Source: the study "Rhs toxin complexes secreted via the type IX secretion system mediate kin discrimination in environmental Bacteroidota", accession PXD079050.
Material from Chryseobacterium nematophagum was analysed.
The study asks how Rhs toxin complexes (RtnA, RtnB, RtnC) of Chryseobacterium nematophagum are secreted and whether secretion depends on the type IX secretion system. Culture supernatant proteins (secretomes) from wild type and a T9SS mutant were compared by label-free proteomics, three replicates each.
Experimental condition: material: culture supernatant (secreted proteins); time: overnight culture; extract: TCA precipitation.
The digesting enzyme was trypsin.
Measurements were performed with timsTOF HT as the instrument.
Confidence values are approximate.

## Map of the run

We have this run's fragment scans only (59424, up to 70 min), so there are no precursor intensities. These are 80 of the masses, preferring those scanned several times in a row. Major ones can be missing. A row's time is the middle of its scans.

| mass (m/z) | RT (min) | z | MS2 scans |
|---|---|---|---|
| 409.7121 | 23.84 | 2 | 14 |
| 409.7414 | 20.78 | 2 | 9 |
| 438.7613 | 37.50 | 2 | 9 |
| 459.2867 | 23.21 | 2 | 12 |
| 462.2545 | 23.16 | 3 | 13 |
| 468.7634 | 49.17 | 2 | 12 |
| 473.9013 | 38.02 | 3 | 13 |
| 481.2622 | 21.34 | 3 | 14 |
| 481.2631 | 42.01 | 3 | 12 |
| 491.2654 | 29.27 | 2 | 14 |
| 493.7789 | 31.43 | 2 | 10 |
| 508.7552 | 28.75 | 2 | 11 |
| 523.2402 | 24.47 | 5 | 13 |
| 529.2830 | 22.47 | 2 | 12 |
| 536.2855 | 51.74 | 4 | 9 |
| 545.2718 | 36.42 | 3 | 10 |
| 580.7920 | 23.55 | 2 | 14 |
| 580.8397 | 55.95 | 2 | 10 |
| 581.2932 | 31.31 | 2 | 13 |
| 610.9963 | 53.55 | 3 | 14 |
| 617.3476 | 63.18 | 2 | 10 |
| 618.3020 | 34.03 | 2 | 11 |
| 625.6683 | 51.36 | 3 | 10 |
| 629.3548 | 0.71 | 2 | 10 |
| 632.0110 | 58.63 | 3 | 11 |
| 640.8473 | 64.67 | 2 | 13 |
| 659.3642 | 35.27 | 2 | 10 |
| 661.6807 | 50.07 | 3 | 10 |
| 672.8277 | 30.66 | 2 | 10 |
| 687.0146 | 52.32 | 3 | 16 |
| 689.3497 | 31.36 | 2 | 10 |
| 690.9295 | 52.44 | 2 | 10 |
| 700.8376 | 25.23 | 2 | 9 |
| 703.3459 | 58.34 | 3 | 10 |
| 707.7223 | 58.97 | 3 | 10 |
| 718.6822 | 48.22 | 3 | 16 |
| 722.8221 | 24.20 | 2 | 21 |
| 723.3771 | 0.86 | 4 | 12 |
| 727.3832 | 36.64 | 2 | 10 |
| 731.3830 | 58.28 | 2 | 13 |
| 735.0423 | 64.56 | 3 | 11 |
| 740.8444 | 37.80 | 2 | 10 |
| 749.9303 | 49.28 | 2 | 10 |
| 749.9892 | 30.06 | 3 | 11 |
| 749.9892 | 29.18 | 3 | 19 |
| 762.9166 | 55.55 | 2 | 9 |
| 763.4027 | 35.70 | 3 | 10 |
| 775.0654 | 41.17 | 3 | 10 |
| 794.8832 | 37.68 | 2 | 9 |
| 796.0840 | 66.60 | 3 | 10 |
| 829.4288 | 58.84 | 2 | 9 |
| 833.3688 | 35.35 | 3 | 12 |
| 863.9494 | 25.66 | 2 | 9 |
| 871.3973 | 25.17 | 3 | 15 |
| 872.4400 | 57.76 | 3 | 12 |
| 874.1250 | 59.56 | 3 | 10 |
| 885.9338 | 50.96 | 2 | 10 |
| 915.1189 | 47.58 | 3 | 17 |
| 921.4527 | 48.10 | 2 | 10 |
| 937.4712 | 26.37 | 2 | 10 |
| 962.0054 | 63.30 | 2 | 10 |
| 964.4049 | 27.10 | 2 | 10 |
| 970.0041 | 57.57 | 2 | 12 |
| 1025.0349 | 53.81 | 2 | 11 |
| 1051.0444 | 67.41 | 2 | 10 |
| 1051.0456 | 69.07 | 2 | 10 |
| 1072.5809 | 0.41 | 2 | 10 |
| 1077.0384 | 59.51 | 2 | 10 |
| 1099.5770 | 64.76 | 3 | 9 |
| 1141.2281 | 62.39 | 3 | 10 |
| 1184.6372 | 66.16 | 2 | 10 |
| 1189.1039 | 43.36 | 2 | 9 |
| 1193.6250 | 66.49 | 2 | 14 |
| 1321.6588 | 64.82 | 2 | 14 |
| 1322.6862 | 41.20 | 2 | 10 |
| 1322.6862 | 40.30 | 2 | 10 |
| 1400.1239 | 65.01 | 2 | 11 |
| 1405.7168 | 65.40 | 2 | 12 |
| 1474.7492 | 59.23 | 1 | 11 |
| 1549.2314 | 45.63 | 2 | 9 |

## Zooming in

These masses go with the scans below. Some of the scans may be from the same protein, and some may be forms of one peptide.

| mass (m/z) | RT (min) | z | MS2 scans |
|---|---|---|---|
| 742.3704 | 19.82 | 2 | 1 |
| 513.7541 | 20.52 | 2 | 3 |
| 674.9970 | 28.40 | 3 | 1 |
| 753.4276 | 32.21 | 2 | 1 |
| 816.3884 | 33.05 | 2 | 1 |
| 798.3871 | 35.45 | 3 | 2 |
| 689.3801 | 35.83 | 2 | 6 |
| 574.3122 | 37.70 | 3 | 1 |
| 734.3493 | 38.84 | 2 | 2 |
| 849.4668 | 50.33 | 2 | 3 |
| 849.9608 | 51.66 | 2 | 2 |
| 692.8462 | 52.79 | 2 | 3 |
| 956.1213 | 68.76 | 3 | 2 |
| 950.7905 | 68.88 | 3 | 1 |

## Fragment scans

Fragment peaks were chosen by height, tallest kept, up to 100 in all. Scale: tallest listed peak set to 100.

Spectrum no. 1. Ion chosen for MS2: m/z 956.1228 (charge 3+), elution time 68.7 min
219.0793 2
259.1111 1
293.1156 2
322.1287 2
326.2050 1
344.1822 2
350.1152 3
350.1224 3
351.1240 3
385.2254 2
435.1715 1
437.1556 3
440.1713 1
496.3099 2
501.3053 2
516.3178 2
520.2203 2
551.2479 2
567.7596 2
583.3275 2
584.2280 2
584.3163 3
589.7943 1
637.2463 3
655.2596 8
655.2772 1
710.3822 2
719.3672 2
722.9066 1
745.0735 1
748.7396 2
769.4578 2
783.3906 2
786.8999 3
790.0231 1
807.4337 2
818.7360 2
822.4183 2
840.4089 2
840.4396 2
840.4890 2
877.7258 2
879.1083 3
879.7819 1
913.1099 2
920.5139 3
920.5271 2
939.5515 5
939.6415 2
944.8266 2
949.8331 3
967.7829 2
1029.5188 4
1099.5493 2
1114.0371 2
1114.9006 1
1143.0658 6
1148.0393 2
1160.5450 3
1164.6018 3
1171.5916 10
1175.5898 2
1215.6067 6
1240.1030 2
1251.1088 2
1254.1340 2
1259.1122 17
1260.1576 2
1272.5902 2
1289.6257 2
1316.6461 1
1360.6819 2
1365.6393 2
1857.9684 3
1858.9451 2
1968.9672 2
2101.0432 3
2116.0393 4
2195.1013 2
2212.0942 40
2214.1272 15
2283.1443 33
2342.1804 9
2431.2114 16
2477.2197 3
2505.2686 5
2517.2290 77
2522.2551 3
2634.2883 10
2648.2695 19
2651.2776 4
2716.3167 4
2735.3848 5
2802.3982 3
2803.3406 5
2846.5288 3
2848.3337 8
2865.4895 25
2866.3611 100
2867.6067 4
Hits:
* M[+15.9949]AMSFAPFC[+57.0215]LIQELHIEDENVVEK | 0.55
* MAM[+15.9949]SFAPFC[+57.0215]LIQELHIEDENVVEK | 0.05
Same sequence; the site is what is uncertain.
Peak labels, taking the likeliest candidate:
2212.0942,y18
2283.1443,y19
1215.6067,y20 2+
2517.2290,y21
1259.1122,y21 2+
2648.2695,y22
219.0793,b2
350.1224,b3
437.1556,b4
584.2280,b5
655.2596,b6
2195.1013,y18-NH3
520.2203,b5-CH4SO
637.2463,b6-H2O
322.1287,a3
2866.3611,p

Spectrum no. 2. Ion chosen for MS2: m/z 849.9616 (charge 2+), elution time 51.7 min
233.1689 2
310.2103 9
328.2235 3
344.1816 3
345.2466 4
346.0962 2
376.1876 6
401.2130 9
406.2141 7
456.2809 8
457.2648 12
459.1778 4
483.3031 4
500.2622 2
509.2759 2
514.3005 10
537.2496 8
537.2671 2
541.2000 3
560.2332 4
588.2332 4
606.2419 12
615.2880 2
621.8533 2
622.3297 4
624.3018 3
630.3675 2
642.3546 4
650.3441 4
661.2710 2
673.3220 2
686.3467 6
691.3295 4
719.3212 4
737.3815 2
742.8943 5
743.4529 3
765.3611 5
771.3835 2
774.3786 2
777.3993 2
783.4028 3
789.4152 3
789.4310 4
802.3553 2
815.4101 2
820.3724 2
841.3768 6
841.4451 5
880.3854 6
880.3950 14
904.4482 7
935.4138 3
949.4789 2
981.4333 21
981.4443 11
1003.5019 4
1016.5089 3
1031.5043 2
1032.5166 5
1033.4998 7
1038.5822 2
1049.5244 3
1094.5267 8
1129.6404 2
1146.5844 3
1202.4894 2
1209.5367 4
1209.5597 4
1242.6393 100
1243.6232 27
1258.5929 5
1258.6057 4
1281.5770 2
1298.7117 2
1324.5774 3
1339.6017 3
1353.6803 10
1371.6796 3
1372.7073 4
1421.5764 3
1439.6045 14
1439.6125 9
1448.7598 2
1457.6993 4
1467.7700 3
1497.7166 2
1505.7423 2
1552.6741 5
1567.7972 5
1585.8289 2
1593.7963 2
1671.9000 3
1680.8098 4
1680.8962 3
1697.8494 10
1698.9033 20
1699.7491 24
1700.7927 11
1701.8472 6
Hits:
* ITLQPIQ[+0.9840]DFQLPER | 0.90
* ITLQ[+0.9840]PIQDFQLPER | 0.05
Same sequence; the site is what is uncertain.
Peak labels, taking the likeliest candidate:
401.2130,y3
514.3005,y4
642.3546,y5
789.4310,y6
904.4482,y7
1033.4998,y8
1146.5844,y9
1243.6232,y10
622.3297,y10 2+
1371.6796,y11
686.3467,y11 2+
742.8943,y12 2+
1585.8289,y13
328.2235,b3
456.2809,b4
1298.7117,b11
1353.6803,y11-H2O
1467.7700,y12-NH3
1567.7972,y13-H2O
310.2103,b3-H2O
841.4451,p-NH3 2+
1698.9033,p

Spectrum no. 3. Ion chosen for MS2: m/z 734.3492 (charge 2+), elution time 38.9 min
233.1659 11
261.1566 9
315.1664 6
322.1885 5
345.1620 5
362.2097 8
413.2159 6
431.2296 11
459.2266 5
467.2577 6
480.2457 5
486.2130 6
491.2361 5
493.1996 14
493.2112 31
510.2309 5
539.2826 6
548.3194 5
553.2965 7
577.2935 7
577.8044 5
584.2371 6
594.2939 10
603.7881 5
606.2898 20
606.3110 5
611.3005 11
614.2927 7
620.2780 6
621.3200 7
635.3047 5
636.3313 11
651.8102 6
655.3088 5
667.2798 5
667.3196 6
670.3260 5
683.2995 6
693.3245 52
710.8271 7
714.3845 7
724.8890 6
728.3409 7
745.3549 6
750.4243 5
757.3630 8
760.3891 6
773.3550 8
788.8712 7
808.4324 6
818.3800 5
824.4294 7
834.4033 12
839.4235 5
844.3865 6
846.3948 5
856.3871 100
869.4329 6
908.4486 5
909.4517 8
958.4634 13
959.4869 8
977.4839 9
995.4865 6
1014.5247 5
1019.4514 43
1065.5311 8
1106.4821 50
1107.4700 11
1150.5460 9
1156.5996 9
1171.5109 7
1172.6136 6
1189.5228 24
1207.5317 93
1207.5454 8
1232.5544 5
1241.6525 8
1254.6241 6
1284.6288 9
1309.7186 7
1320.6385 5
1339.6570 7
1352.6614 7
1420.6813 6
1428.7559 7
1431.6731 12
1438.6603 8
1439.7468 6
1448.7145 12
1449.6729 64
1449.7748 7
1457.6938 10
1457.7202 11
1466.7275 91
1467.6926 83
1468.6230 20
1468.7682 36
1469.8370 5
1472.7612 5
Hits:
* FLTSYYSIC[+57.0215]EGK | 0.99
Peak labels:
493.2112,y4
606.2898,y5
693.3245,y6
856.3871,y7
1019.4514,y8
510.2309,y8 2+
1106.4821,y9
1207.5317,y10
1320.6385,y11
261.1566,b2
362.2097,b3
315.1664,y3-H2O
1189.5228,y10-H2O
651.8102,y11-H2O 2+
431.2296,b4-H2O
594.2939,b5-H2O
757.3630,b6-H2O
844.3865,b7-H2O
233.1659,a2
1467.6926,p

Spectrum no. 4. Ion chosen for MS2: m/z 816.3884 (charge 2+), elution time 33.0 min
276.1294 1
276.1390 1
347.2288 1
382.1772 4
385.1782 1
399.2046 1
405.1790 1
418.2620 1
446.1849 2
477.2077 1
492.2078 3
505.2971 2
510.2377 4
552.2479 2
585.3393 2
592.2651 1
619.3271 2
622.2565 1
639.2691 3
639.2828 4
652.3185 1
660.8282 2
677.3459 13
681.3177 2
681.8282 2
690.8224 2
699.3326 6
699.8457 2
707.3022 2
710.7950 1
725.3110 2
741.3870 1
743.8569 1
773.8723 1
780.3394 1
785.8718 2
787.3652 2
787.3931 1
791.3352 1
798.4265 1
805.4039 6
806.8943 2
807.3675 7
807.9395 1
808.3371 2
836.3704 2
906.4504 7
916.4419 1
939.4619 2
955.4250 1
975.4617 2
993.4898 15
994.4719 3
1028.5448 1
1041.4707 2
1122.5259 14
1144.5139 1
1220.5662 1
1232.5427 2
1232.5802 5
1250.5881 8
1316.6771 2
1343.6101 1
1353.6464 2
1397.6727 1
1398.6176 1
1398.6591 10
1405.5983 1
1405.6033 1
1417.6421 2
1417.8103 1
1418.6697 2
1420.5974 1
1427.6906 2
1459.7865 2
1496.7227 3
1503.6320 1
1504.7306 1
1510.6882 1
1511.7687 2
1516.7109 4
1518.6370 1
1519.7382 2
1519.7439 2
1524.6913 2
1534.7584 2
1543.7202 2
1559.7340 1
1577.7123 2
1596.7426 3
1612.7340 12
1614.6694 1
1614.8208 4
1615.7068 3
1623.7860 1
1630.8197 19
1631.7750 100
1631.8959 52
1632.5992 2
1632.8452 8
Hits:
* SFFQESTQGDSAISK | 0.99
Peak labels:
347.2288,y3
418.2620,y4
505.2971,y5
677.3459,y7
805.4039,y8
906.4504,y9
993.4898,y10
1122.5259,y11
1250.5881,y12
1397.6727,y13
699.3326,y13 2+
382.1772,b3
510.2377,b4
639.2828,b5
955.4250,b8
1398.6176,b13
787.3931,y8-H2O
975.4617,y10-H2O
1232.5802,y12-H2O
690.8224,y13-NH3 2+
622.2565,b5-NH3
807.3675,p-H2O 2+
405.1790,int. FQE
492.2078,int. FQES
552.2479,int. FFQE

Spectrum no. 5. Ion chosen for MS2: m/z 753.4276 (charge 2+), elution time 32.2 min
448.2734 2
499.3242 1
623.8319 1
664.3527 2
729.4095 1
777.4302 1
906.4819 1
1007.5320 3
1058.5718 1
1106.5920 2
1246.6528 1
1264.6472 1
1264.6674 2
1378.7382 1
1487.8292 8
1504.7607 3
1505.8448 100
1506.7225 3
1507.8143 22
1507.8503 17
Hits:
* KLGTVTEITDSTIK | 0.90
Peak labels:
448.2734,y4
664.3527,y6
777.4302,y7
906.4819,y8
1007.5320,y9
1106.5920,y10
1264.6674,y12
499.3242,b5
729.4095,b7
1058.5718,b10
1246.6528,b12
623.8319,b12 2+
1505.8448,p

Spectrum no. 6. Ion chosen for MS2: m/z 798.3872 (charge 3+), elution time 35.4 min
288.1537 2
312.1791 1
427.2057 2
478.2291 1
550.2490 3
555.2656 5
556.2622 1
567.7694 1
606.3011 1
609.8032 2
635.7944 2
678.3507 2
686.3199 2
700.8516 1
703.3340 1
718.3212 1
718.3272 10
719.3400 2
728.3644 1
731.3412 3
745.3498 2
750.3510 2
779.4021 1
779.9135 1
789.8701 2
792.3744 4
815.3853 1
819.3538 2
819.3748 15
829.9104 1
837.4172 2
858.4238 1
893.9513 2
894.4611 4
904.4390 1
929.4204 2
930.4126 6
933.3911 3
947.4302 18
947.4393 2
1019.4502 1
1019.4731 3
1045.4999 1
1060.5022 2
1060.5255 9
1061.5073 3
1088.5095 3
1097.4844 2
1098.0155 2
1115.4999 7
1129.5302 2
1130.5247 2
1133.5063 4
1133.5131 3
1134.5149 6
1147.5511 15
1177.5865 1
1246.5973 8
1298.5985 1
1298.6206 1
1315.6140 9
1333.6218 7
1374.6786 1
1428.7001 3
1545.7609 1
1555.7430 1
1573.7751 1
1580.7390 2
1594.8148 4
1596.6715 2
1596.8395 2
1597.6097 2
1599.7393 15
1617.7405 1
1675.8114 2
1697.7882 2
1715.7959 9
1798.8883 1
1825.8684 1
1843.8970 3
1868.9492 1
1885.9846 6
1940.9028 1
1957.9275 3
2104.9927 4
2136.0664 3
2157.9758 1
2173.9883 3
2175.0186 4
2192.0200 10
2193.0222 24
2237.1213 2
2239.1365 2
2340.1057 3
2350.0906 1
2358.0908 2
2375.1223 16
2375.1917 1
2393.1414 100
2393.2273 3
Hits:
* SISFDKPEDNISIQTYQDHR | 0.99
Peak labels:
312.1791,y2
427.2057,y3
555.2656,y4
718.3272,y5
819.3748,y6
947.4302,y7
1060.5255,y8
1147.5511,y9
1374.6786,y11
745.3498,y12 2+
1715.7959,y14
1843.8970,y15
2193.0222,y18
288.1537,b3
550.2490,b5
678.3507,b6
904.4390,b8
1019.4731,b9
1133.5131,b10
1246.5973,b11
1333.6218,b12
1675.8114,b15
929.4204,y7-H2O
930.4126,y7-NH3
1129.5302,y9-H2O
1130.5247,y9-NH3
1697.7882,y14-H2O
1825.8684,y15-H2O
1940.9028,y16-H2O
2175.0186,y18-H2O
1088.5095,y18-NH3 2+
1115.4999,b10-H2O
1315.6140,b12-H2O
1428.7001,b13-H2O
829.9104,b15-NH3 2+
792.3744,p-H2O 3+
2393.1414,p
478.2291,int. SFDK

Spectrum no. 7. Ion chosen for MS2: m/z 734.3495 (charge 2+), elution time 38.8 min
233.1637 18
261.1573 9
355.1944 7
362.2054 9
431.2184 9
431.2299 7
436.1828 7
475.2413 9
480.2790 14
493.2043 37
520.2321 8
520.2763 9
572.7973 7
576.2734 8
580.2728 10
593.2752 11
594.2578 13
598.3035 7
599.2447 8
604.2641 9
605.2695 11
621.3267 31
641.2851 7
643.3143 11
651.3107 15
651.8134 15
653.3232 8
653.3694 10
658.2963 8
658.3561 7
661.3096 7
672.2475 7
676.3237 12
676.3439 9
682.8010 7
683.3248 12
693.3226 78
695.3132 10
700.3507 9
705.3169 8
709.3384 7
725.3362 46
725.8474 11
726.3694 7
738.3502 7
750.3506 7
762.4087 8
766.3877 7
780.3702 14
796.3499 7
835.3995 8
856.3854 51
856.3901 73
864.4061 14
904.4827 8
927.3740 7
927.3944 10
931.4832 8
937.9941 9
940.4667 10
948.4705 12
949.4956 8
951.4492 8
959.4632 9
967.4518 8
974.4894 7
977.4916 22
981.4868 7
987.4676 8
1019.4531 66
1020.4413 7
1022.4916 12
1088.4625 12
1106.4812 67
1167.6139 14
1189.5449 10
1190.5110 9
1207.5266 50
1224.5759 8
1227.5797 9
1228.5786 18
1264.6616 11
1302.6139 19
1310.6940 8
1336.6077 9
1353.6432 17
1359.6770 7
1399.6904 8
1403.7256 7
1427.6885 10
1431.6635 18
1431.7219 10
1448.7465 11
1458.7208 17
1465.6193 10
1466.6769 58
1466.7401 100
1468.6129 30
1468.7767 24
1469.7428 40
The same precursor as scan 3 and at about the same time. The peaks in common include scan 3's b2, b3, y4, y6, y7, y8, y9 and y10.
Hits:
* FLTSYYSIC[+57.0215]EGK | 0.99
Peak labels:
493.2043,y4
693.3226,y6
856.3854,y7
1019.4531,y8
1106.4812,y9
1207.5266,y10
604.2641,y10 2+
261.1573,b2
362.2054,b3
1088.4625,y9-H2O
1190.5110,y10-NH3
1302.6139,y11-H2O
651.8134,y11-H2O 2+
431.2299,b4-H2O
233.1637,a2
725.3362,p-H2O 2+

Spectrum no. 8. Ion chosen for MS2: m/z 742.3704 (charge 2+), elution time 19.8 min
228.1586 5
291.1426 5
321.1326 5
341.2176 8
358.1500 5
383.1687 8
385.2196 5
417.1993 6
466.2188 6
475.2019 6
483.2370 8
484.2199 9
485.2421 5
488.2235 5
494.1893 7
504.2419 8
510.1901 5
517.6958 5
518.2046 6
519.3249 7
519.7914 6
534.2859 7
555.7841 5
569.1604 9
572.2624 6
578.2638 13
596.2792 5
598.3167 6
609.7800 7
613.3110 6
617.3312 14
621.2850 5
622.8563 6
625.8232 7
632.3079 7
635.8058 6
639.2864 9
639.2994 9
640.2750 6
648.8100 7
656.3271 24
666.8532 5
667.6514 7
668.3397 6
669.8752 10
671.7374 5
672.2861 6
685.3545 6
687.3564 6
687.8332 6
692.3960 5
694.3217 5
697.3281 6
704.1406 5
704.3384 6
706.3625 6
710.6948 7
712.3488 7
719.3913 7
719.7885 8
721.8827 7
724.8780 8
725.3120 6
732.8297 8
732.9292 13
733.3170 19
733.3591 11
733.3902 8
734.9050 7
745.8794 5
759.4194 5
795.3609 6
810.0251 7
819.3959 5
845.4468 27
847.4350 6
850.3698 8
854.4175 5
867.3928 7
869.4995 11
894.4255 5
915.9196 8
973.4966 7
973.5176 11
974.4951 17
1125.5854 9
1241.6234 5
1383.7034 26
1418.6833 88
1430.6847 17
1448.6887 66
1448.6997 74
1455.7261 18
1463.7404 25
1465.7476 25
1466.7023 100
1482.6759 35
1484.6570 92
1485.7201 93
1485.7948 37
Hits:
* TASNHQIDISNQR | 0.90
Peak labels:
617.3312,y5
845.4468,y7
973.4966,y8
555.7841,y9 2+
656.3271,y11 2+
639.2864,b6
867.3928,b8
621.2850,b6-H2O
850.3698,b8-NH3
733.3591,p-H2O 2+

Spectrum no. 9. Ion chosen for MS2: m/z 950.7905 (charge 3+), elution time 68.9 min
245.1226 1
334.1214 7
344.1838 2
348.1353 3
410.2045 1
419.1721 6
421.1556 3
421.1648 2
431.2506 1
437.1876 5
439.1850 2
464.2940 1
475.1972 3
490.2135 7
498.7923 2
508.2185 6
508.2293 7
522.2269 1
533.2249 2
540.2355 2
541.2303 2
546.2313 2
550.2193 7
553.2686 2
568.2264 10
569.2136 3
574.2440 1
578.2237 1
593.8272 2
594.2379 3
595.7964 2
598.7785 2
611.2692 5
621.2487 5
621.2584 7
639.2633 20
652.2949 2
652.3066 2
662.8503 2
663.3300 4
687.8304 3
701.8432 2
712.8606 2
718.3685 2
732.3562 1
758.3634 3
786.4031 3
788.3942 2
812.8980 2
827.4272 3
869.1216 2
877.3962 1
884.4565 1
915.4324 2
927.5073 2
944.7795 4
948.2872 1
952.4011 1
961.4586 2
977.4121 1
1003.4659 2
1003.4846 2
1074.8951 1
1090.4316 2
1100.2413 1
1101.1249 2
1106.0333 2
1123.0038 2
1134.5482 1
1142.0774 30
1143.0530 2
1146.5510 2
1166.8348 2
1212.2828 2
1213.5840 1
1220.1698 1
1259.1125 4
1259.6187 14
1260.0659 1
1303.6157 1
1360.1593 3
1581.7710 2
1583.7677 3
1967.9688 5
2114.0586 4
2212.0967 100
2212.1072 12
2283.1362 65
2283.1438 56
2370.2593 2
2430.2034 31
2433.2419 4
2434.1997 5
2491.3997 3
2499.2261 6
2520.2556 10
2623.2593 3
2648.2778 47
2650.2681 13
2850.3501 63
Hits:
* MAMSFAPFC[+57.0215]LIQELHIEDENVVEK | 0.90
Peak labels:
961.4586,y8
662.8503,y11 2+
1581.7710,y13
1967.9688,y16
2212.0967,y18
2283.1362,y19
1142.0774,y19 2+
2430.2034,y20
1259.1125,y21 2+
2648.2778,y22
1360.1593,y23 2+
334.1214,b3
421.1556,b4
568.2264,b5
639.2633,b6
718.3685,y12-H2O 2+
2499.2261,y21-H2O
550.2193,b5-H2O
621.2487,b6-H2O
1123.0038,b19-H2O 2+
611.2692,a6
944.7795,p-H2O 3+
2850.3501,p
437.1876,int. AMSF

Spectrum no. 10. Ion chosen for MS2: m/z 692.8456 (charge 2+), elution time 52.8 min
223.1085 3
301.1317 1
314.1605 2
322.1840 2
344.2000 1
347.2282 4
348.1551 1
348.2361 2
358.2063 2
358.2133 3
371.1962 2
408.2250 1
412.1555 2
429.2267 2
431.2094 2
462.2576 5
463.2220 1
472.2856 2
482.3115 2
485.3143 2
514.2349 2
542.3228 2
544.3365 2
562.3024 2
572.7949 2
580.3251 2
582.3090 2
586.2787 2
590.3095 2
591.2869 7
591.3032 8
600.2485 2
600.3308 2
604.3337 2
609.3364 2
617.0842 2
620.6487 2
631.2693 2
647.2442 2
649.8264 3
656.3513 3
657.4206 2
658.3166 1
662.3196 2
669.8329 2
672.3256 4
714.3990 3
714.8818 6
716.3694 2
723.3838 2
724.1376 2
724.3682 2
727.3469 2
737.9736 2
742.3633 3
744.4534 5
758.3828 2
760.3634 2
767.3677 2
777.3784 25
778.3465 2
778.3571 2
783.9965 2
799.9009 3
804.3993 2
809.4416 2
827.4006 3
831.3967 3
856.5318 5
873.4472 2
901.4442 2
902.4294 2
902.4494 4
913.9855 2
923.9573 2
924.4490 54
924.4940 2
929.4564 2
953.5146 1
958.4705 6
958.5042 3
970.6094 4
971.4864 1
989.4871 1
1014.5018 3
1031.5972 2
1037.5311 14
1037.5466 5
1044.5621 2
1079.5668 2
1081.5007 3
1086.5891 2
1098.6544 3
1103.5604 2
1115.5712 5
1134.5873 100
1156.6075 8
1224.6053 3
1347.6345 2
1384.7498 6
Hits:
* SYPLFWEDLSK | 0.99
Peak labels:
347.2282,y3
462.2576,y4
591.3032,y5
777.3784,y6
924.4490,y7
1037.5311,y8
1134.5873,y9
348.1551,b3
223.1085,a2
358.2133,int. PLF

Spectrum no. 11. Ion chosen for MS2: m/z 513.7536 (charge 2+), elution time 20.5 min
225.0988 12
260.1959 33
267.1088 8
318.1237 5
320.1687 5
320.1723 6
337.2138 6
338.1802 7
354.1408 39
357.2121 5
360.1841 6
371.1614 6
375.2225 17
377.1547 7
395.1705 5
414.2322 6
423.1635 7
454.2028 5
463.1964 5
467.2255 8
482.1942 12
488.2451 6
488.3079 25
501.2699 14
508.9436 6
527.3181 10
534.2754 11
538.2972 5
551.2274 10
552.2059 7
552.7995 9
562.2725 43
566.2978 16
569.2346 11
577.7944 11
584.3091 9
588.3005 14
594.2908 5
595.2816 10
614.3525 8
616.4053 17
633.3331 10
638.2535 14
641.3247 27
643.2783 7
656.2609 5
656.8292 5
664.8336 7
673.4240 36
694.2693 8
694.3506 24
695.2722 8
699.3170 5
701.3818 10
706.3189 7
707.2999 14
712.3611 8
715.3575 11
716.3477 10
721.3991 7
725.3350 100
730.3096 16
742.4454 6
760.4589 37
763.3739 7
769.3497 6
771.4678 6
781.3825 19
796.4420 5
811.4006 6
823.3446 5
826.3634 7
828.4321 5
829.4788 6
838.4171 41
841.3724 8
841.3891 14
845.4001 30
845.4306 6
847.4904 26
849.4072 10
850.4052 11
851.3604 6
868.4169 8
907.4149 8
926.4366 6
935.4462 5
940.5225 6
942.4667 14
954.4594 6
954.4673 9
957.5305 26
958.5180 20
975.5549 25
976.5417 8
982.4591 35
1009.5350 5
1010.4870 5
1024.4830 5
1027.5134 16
Hits: no confident match
A peptide near this m/z would explain some peaks: VISHEQSSGKLDLK [z=3] - y2 260.1959, y3 375.2225, y4 488.3079, y5 616.4053, y6 673.4240, b6 694.3506, y7 760.4589, b7 781.3825, y8 847.4904, b8 868.4169

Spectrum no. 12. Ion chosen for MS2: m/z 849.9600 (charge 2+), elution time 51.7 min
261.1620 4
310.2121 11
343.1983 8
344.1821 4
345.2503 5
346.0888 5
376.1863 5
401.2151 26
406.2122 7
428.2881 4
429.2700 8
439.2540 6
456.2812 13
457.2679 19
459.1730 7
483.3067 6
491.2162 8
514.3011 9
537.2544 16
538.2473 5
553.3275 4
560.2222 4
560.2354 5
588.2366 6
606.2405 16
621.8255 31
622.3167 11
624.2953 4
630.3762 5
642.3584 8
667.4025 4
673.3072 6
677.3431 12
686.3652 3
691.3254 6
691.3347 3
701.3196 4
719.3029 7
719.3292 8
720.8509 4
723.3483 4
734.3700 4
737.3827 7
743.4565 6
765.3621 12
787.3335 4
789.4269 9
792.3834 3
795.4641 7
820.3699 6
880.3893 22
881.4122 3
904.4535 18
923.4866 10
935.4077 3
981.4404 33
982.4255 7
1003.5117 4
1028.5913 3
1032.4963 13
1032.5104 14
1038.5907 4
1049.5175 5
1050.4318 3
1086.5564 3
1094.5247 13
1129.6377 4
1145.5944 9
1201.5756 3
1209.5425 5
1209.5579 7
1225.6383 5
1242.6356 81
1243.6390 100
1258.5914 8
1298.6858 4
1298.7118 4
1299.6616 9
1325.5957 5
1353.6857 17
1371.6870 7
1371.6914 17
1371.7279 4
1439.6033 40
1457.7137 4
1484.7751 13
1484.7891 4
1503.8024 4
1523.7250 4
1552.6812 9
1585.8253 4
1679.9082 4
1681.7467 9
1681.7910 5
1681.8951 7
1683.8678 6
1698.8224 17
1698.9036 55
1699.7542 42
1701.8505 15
Same precursor as scan 2 and at about the same time. A modification may sit on another residue here, which would move the fragments between the two sites. Recurring here: scan 2's b11, y3, y4, y5, y6, y7, y11 and y13.
Hits:
* ITLQ[+0.9840]PIQDFQLPER | 0.99
Peak labels:
401.2151,y3
514.3011,y4
642.3584,y5
789.4269,y6
904.4535,y7
1032.5104,y8
1145.5944,y9
1242.6356,y10
621.8255,y10 2+
1371.6914,y11
1484.7751,y12
1585.8253,y13
457.2679,b4
667.4025,b6
795.4641,b7
1298.7118,b11
1353.6857,y11-H2O
677.3431,y11-H2O 2+
734.3700,y12-NH3 2+
310.2121,b3-H2O
439.2540,b4-H2O
429.2700,a4
1698.9036,p
344.1821,int. TLQ[+0.9840]
1243.6390,y10 isotope

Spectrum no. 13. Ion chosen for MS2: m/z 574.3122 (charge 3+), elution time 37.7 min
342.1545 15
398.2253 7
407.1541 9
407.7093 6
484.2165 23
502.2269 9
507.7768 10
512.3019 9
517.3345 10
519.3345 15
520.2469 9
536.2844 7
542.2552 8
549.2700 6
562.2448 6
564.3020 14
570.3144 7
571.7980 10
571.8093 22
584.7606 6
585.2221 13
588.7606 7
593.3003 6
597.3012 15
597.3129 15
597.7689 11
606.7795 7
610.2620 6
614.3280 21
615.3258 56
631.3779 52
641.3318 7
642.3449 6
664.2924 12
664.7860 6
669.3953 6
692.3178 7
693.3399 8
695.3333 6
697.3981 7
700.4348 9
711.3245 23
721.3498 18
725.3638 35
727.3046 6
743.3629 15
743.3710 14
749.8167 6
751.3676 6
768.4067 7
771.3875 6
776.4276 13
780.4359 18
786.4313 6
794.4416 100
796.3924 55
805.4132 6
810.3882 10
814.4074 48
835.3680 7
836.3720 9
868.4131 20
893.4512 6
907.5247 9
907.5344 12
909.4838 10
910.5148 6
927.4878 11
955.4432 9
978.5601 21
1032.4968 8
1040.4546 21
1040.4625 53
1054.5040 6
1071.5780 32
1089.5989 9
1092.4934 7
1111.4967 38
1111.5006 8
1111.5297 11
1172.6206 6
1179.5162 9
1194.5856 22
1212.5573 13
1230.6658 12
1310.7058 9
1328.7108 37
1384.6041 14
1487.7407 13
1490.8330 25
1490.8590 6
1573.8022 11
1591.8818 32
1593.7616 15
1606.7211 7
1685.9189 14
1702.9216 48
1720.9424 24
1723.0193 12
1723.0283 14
Hits:
* ETDRLQALYNELKK | 0.99
Peak labels:
517.3345,y4
631.3779,y5
794.4416,y6
907.5247,y7
978.5601,y8
1490.8330,y12
1591.8818,y13
502.2269,b4
743.3710,b6
814.4074,b7
407.7093,b7 2+
927.4878,b8
776.4276,y6-H2O
1089.5989,y9-NH3
484.2165,b4-H2O
597.3012,b5-H2O
725.3638,b6-H2O
796.3924,b7-H2O
909.4838,b8-H2O
407.1541,int. YNE

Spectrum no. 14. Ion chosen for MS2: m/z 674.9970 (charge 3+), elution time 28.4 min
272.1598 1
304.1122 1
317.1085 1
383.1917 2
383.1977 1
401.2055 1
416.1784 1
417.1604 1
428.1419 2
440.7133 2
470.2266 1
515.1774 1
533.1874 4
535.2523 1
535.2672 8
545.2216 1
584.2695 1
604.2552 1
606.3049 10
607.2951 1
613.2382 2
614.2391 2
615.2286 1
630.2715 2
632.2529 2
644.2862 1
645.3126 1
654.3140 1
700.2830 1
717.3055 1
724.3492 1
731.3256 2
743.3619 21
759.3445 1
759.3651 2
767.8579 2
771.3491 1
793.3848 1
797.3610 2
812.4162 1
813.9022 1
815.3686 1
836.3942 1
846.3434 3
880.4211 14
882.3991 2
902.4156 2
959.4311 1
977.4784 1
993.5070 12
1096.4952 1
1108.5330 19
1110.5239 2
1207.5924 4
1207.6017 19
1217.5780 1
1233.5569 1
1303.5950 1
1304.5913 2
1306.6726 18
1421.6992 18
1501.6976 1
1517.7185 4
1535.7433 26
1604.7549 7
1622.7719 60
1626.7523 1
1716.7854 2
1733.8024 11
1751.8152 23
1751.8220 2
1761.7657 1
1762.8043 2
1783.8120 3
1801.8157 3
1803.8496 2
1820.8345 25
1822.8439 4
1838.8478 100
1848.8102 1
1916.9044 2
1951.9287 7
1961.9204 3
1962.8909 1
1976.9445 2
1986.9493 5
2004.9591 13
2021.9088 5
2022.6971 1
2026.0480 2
Hits:
* ALSESNDVVDIHHAGTAMR | 0.99
Peak labels:
535.2672,y5
606.3049,y6
743.3619,y7
880.4211,y8
440.7133,y8 2+
993.5070,y9
1108.5330,y10
1207.6017,y11
1306.6726,y12
1421.6992,y13
1535.7433,y14
1622.7719,y15
1751.8152,y16
1838.8478,y17
1951.9287,y18
272.1598,b3
401.2055,b4
717.3055,b7
1517.7185,y14-H2O
759.3651,y14-H2O 2+
1604.7549,y15-H2O
1733.8024,y16-H2O
1820.8345,y17-H2O
383.1917,b4-H2O
470.2266,b5-H2O
584.2695,b6-H2O
700.2830,b7-NH3
304.1122,int. SES
317.1085,int. SND
416.1784,int. SNDV

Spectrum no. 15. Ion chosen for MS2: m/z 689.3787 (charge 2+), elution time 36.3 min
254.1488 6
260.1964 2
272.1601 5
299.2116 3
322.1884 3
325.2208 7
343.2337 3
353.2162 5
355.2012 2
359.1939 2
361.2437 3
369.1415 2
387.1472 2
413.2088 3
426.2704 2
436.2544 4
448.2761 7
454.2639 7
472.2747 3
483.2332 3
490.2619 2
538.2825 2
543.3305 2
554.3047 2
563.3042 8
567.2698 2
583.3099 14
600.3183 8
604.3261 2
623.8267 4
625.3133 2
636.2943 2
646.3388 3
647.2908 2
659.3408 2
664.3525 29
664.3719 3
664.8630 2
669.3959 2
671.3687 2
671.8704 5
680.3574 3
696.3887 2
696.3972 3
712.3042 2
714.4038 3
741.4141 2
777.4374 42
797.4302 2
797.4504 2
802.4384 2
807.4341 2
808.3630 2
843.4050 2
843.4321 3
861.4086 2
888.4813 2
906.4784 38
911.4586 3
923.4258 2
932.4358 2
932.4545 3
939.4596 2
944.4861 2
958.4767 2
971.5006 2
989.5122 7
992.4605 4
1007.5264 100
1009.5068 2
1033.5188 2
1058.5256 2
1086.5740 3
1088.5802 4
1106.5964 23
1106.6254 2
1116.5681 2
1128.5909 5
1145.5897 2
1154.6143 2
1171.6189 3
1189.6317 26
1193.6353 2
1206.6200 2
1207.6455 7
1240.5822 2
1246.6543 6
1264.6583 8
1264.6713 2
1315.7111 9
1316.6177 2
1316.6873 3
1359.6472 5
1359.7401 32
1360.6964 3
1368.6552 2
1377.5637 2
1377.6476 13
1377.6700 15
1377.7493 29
Against scan 5, this peptide measures about 128.10 Da lighter. The peaks in common include scan 5's y4, y6, y7, y8, y9, y10 and y12.
Hits:
* LGTVTEITDSTIK | 0.99
Peak labels:
260.1964,y2
361.2437,y3
448.2761,y4
563.3042,y5
664.3525,y6
777.4374,y7
906.4784,y8
1007.5264,y9
1106.5964,y10
1207.6455,y11
604.3261,y11 2+
1264.6583,y12
272.1601,b3
472.2747,b5
714.4038,b7
343.2337,y3-H2O
646.3388,y6-H2O
989.5122,y9-H2O
1088.5802,y10-H2O
1189.6317,y11-H2O
1246.6543,y12-H2O
623.8267,y12-H2O 2+
254.1488,b3-H2O
353.2162,b4-H2O
454.2639,b5-H2O
583.3099,b6-H2O
696.3887,b7-H2O
797.4504,b8-H2O
1377.7493,p
359.1939,int. GTVT

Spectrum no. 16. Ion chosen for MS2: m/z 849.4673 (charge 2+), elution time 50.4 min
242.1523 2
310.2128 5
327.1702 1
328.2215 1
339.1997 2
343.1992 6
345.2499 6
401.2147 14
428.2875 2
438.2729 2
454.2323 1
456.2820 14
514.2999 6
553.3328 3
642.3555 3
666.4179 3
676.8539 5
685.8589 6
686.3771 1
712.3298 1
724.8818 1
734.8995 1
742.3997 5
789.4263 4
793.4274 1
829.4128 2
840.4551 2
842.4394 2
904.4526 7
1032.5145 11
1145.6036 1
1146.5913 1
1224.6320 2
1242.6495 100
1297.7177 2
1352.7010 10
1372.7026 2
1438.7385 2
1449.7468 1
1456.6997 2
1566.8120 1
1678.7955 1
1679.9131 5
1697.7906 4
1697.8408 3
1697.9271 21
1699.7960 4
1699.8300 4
Compared with scan 12, the neutral mass is about 0.99 Da lighter. Shared peaks include scan 12's y3, y4, y5, y6, y7, y8, y9 and y10. Shifted by that mass: that scan's b4 to 456.2820, b6 to 666.4179, b11 to 1297.7177.
Hits:
* ITLQPIQDFQLPER | 0.99
Peak labels:
401.2147,y3
514.2999,y4
642.3555,y5
789.4263,y6
904.4526,y7
1032.5145,y8
1145.6036,y9
1242.6495,y10
685.8589,y11 2+
742.3997,y12 2+
328.2215,b3
456.2820,b4
553.3328,b5
666.4179,b6
1297.7177,b11
1224.6320,y10-H2O
1352.7010,y11-H2O
676.8539,y11-H2O 2+
310.2128,b3-H2O
438.2729,b4-H2O
428.2875,a4
840.4551,p-H2O 2+
1697.9271,p
242.1523,int. LQ
343.1992,int. TLQ
454.2323,int. PIQD

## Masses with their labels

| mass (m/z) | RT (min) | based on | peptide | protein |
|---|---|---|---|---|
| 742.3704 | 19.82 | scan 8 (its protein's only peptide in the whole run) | TASNHQIDISNQR | protein-tyrosine-phosphatase (A0A3M7LCJ0) (rests on one peptide) |
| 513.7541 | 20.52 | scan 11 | unassigned | - |
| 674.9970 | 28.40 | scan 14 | ALSESNDVVDIHHAGTAMR | 3-phosphoshikimate 1-carboxyvinyltransferase (A0A3M7L8B6) |
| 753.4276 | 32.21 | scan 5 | KLGTVTEITDSTIK | 3-phosphoshikimate 1-carboxyvinyltransferase (A0A3M7L8B6) |
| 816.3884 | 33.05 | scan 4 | SFFQESTQGDSAISK | 3-phosphoshikimate 1-carboxyvinyltransferase (A0A3M7L8B6) |
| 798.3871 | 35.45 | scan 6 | SISFDKPEDNISIQTYQDHR | 3-phosphoshikimate 1-carboxyvinyltransferase (A0A3M7L8B6) |
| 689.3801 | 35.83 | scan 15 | LGTVTEITDSTIK | 3-phosphoshikimate 1-carboxyvinyltransferase (A0A3M7L8B6) |
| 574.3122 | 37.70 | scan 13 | ETDRLQALYNELKK | 3-phosphoshikimate 1-carboxyvinyltransferase (A0A3M7L8B6) |
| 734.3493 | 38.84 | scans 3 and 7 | FLTSYYSIC[+57.0215]EGK | 3-phosphoshikimate 1-carboxyvinyltransferase (A0A3M7L8B6) |
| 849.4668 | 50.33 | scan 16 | ITLQPIQDFQLPER | 3-phosphoshikimate 1-carboxyvinyltransferase (A0A3M7L8B6) |
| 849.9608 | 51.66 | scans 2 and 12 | ITLQ[+0.9840]PIQDFQLPER | 3-phosphoshikimate 1-carboxyvinyltransferase (A0A3M7L8B6) |
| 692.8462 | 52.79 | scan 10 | SYPLFWEDLSK | 3-phosphoshikimate 1-carboxyvinyltransferase (A0A3M7L8B6) |
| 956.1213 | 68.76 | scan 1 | M[+15.9949]AMSFAPFC[+57.0215]LIQELHIEDENVVEK (uncertain) | 3-phosphoshikimate 1-carboxyvinyltransferase (A0A3M7L8B6), if the peptide is right |
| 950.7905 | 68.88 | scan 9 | MAMSFAPFC[+57.0215]LIQELHIEDENVVEK | 3-phosphoshikimate 1-carboxyvinyltransferase (A0A3M7L8B6) |

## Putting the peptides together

- Scans 2, 3, 4, 5, 6, 7, 9, 10, 12, 13, 14, 15 and 16: 10 peptides of 3-phosphoshikimate 1-carboxyvinyltransferase (D1632_18055, A0A3M7L8B6). These scans cover residues 53-83, 236-250, 269-282 and 320-401 of its 408 residues. Scan 1 may belong here too.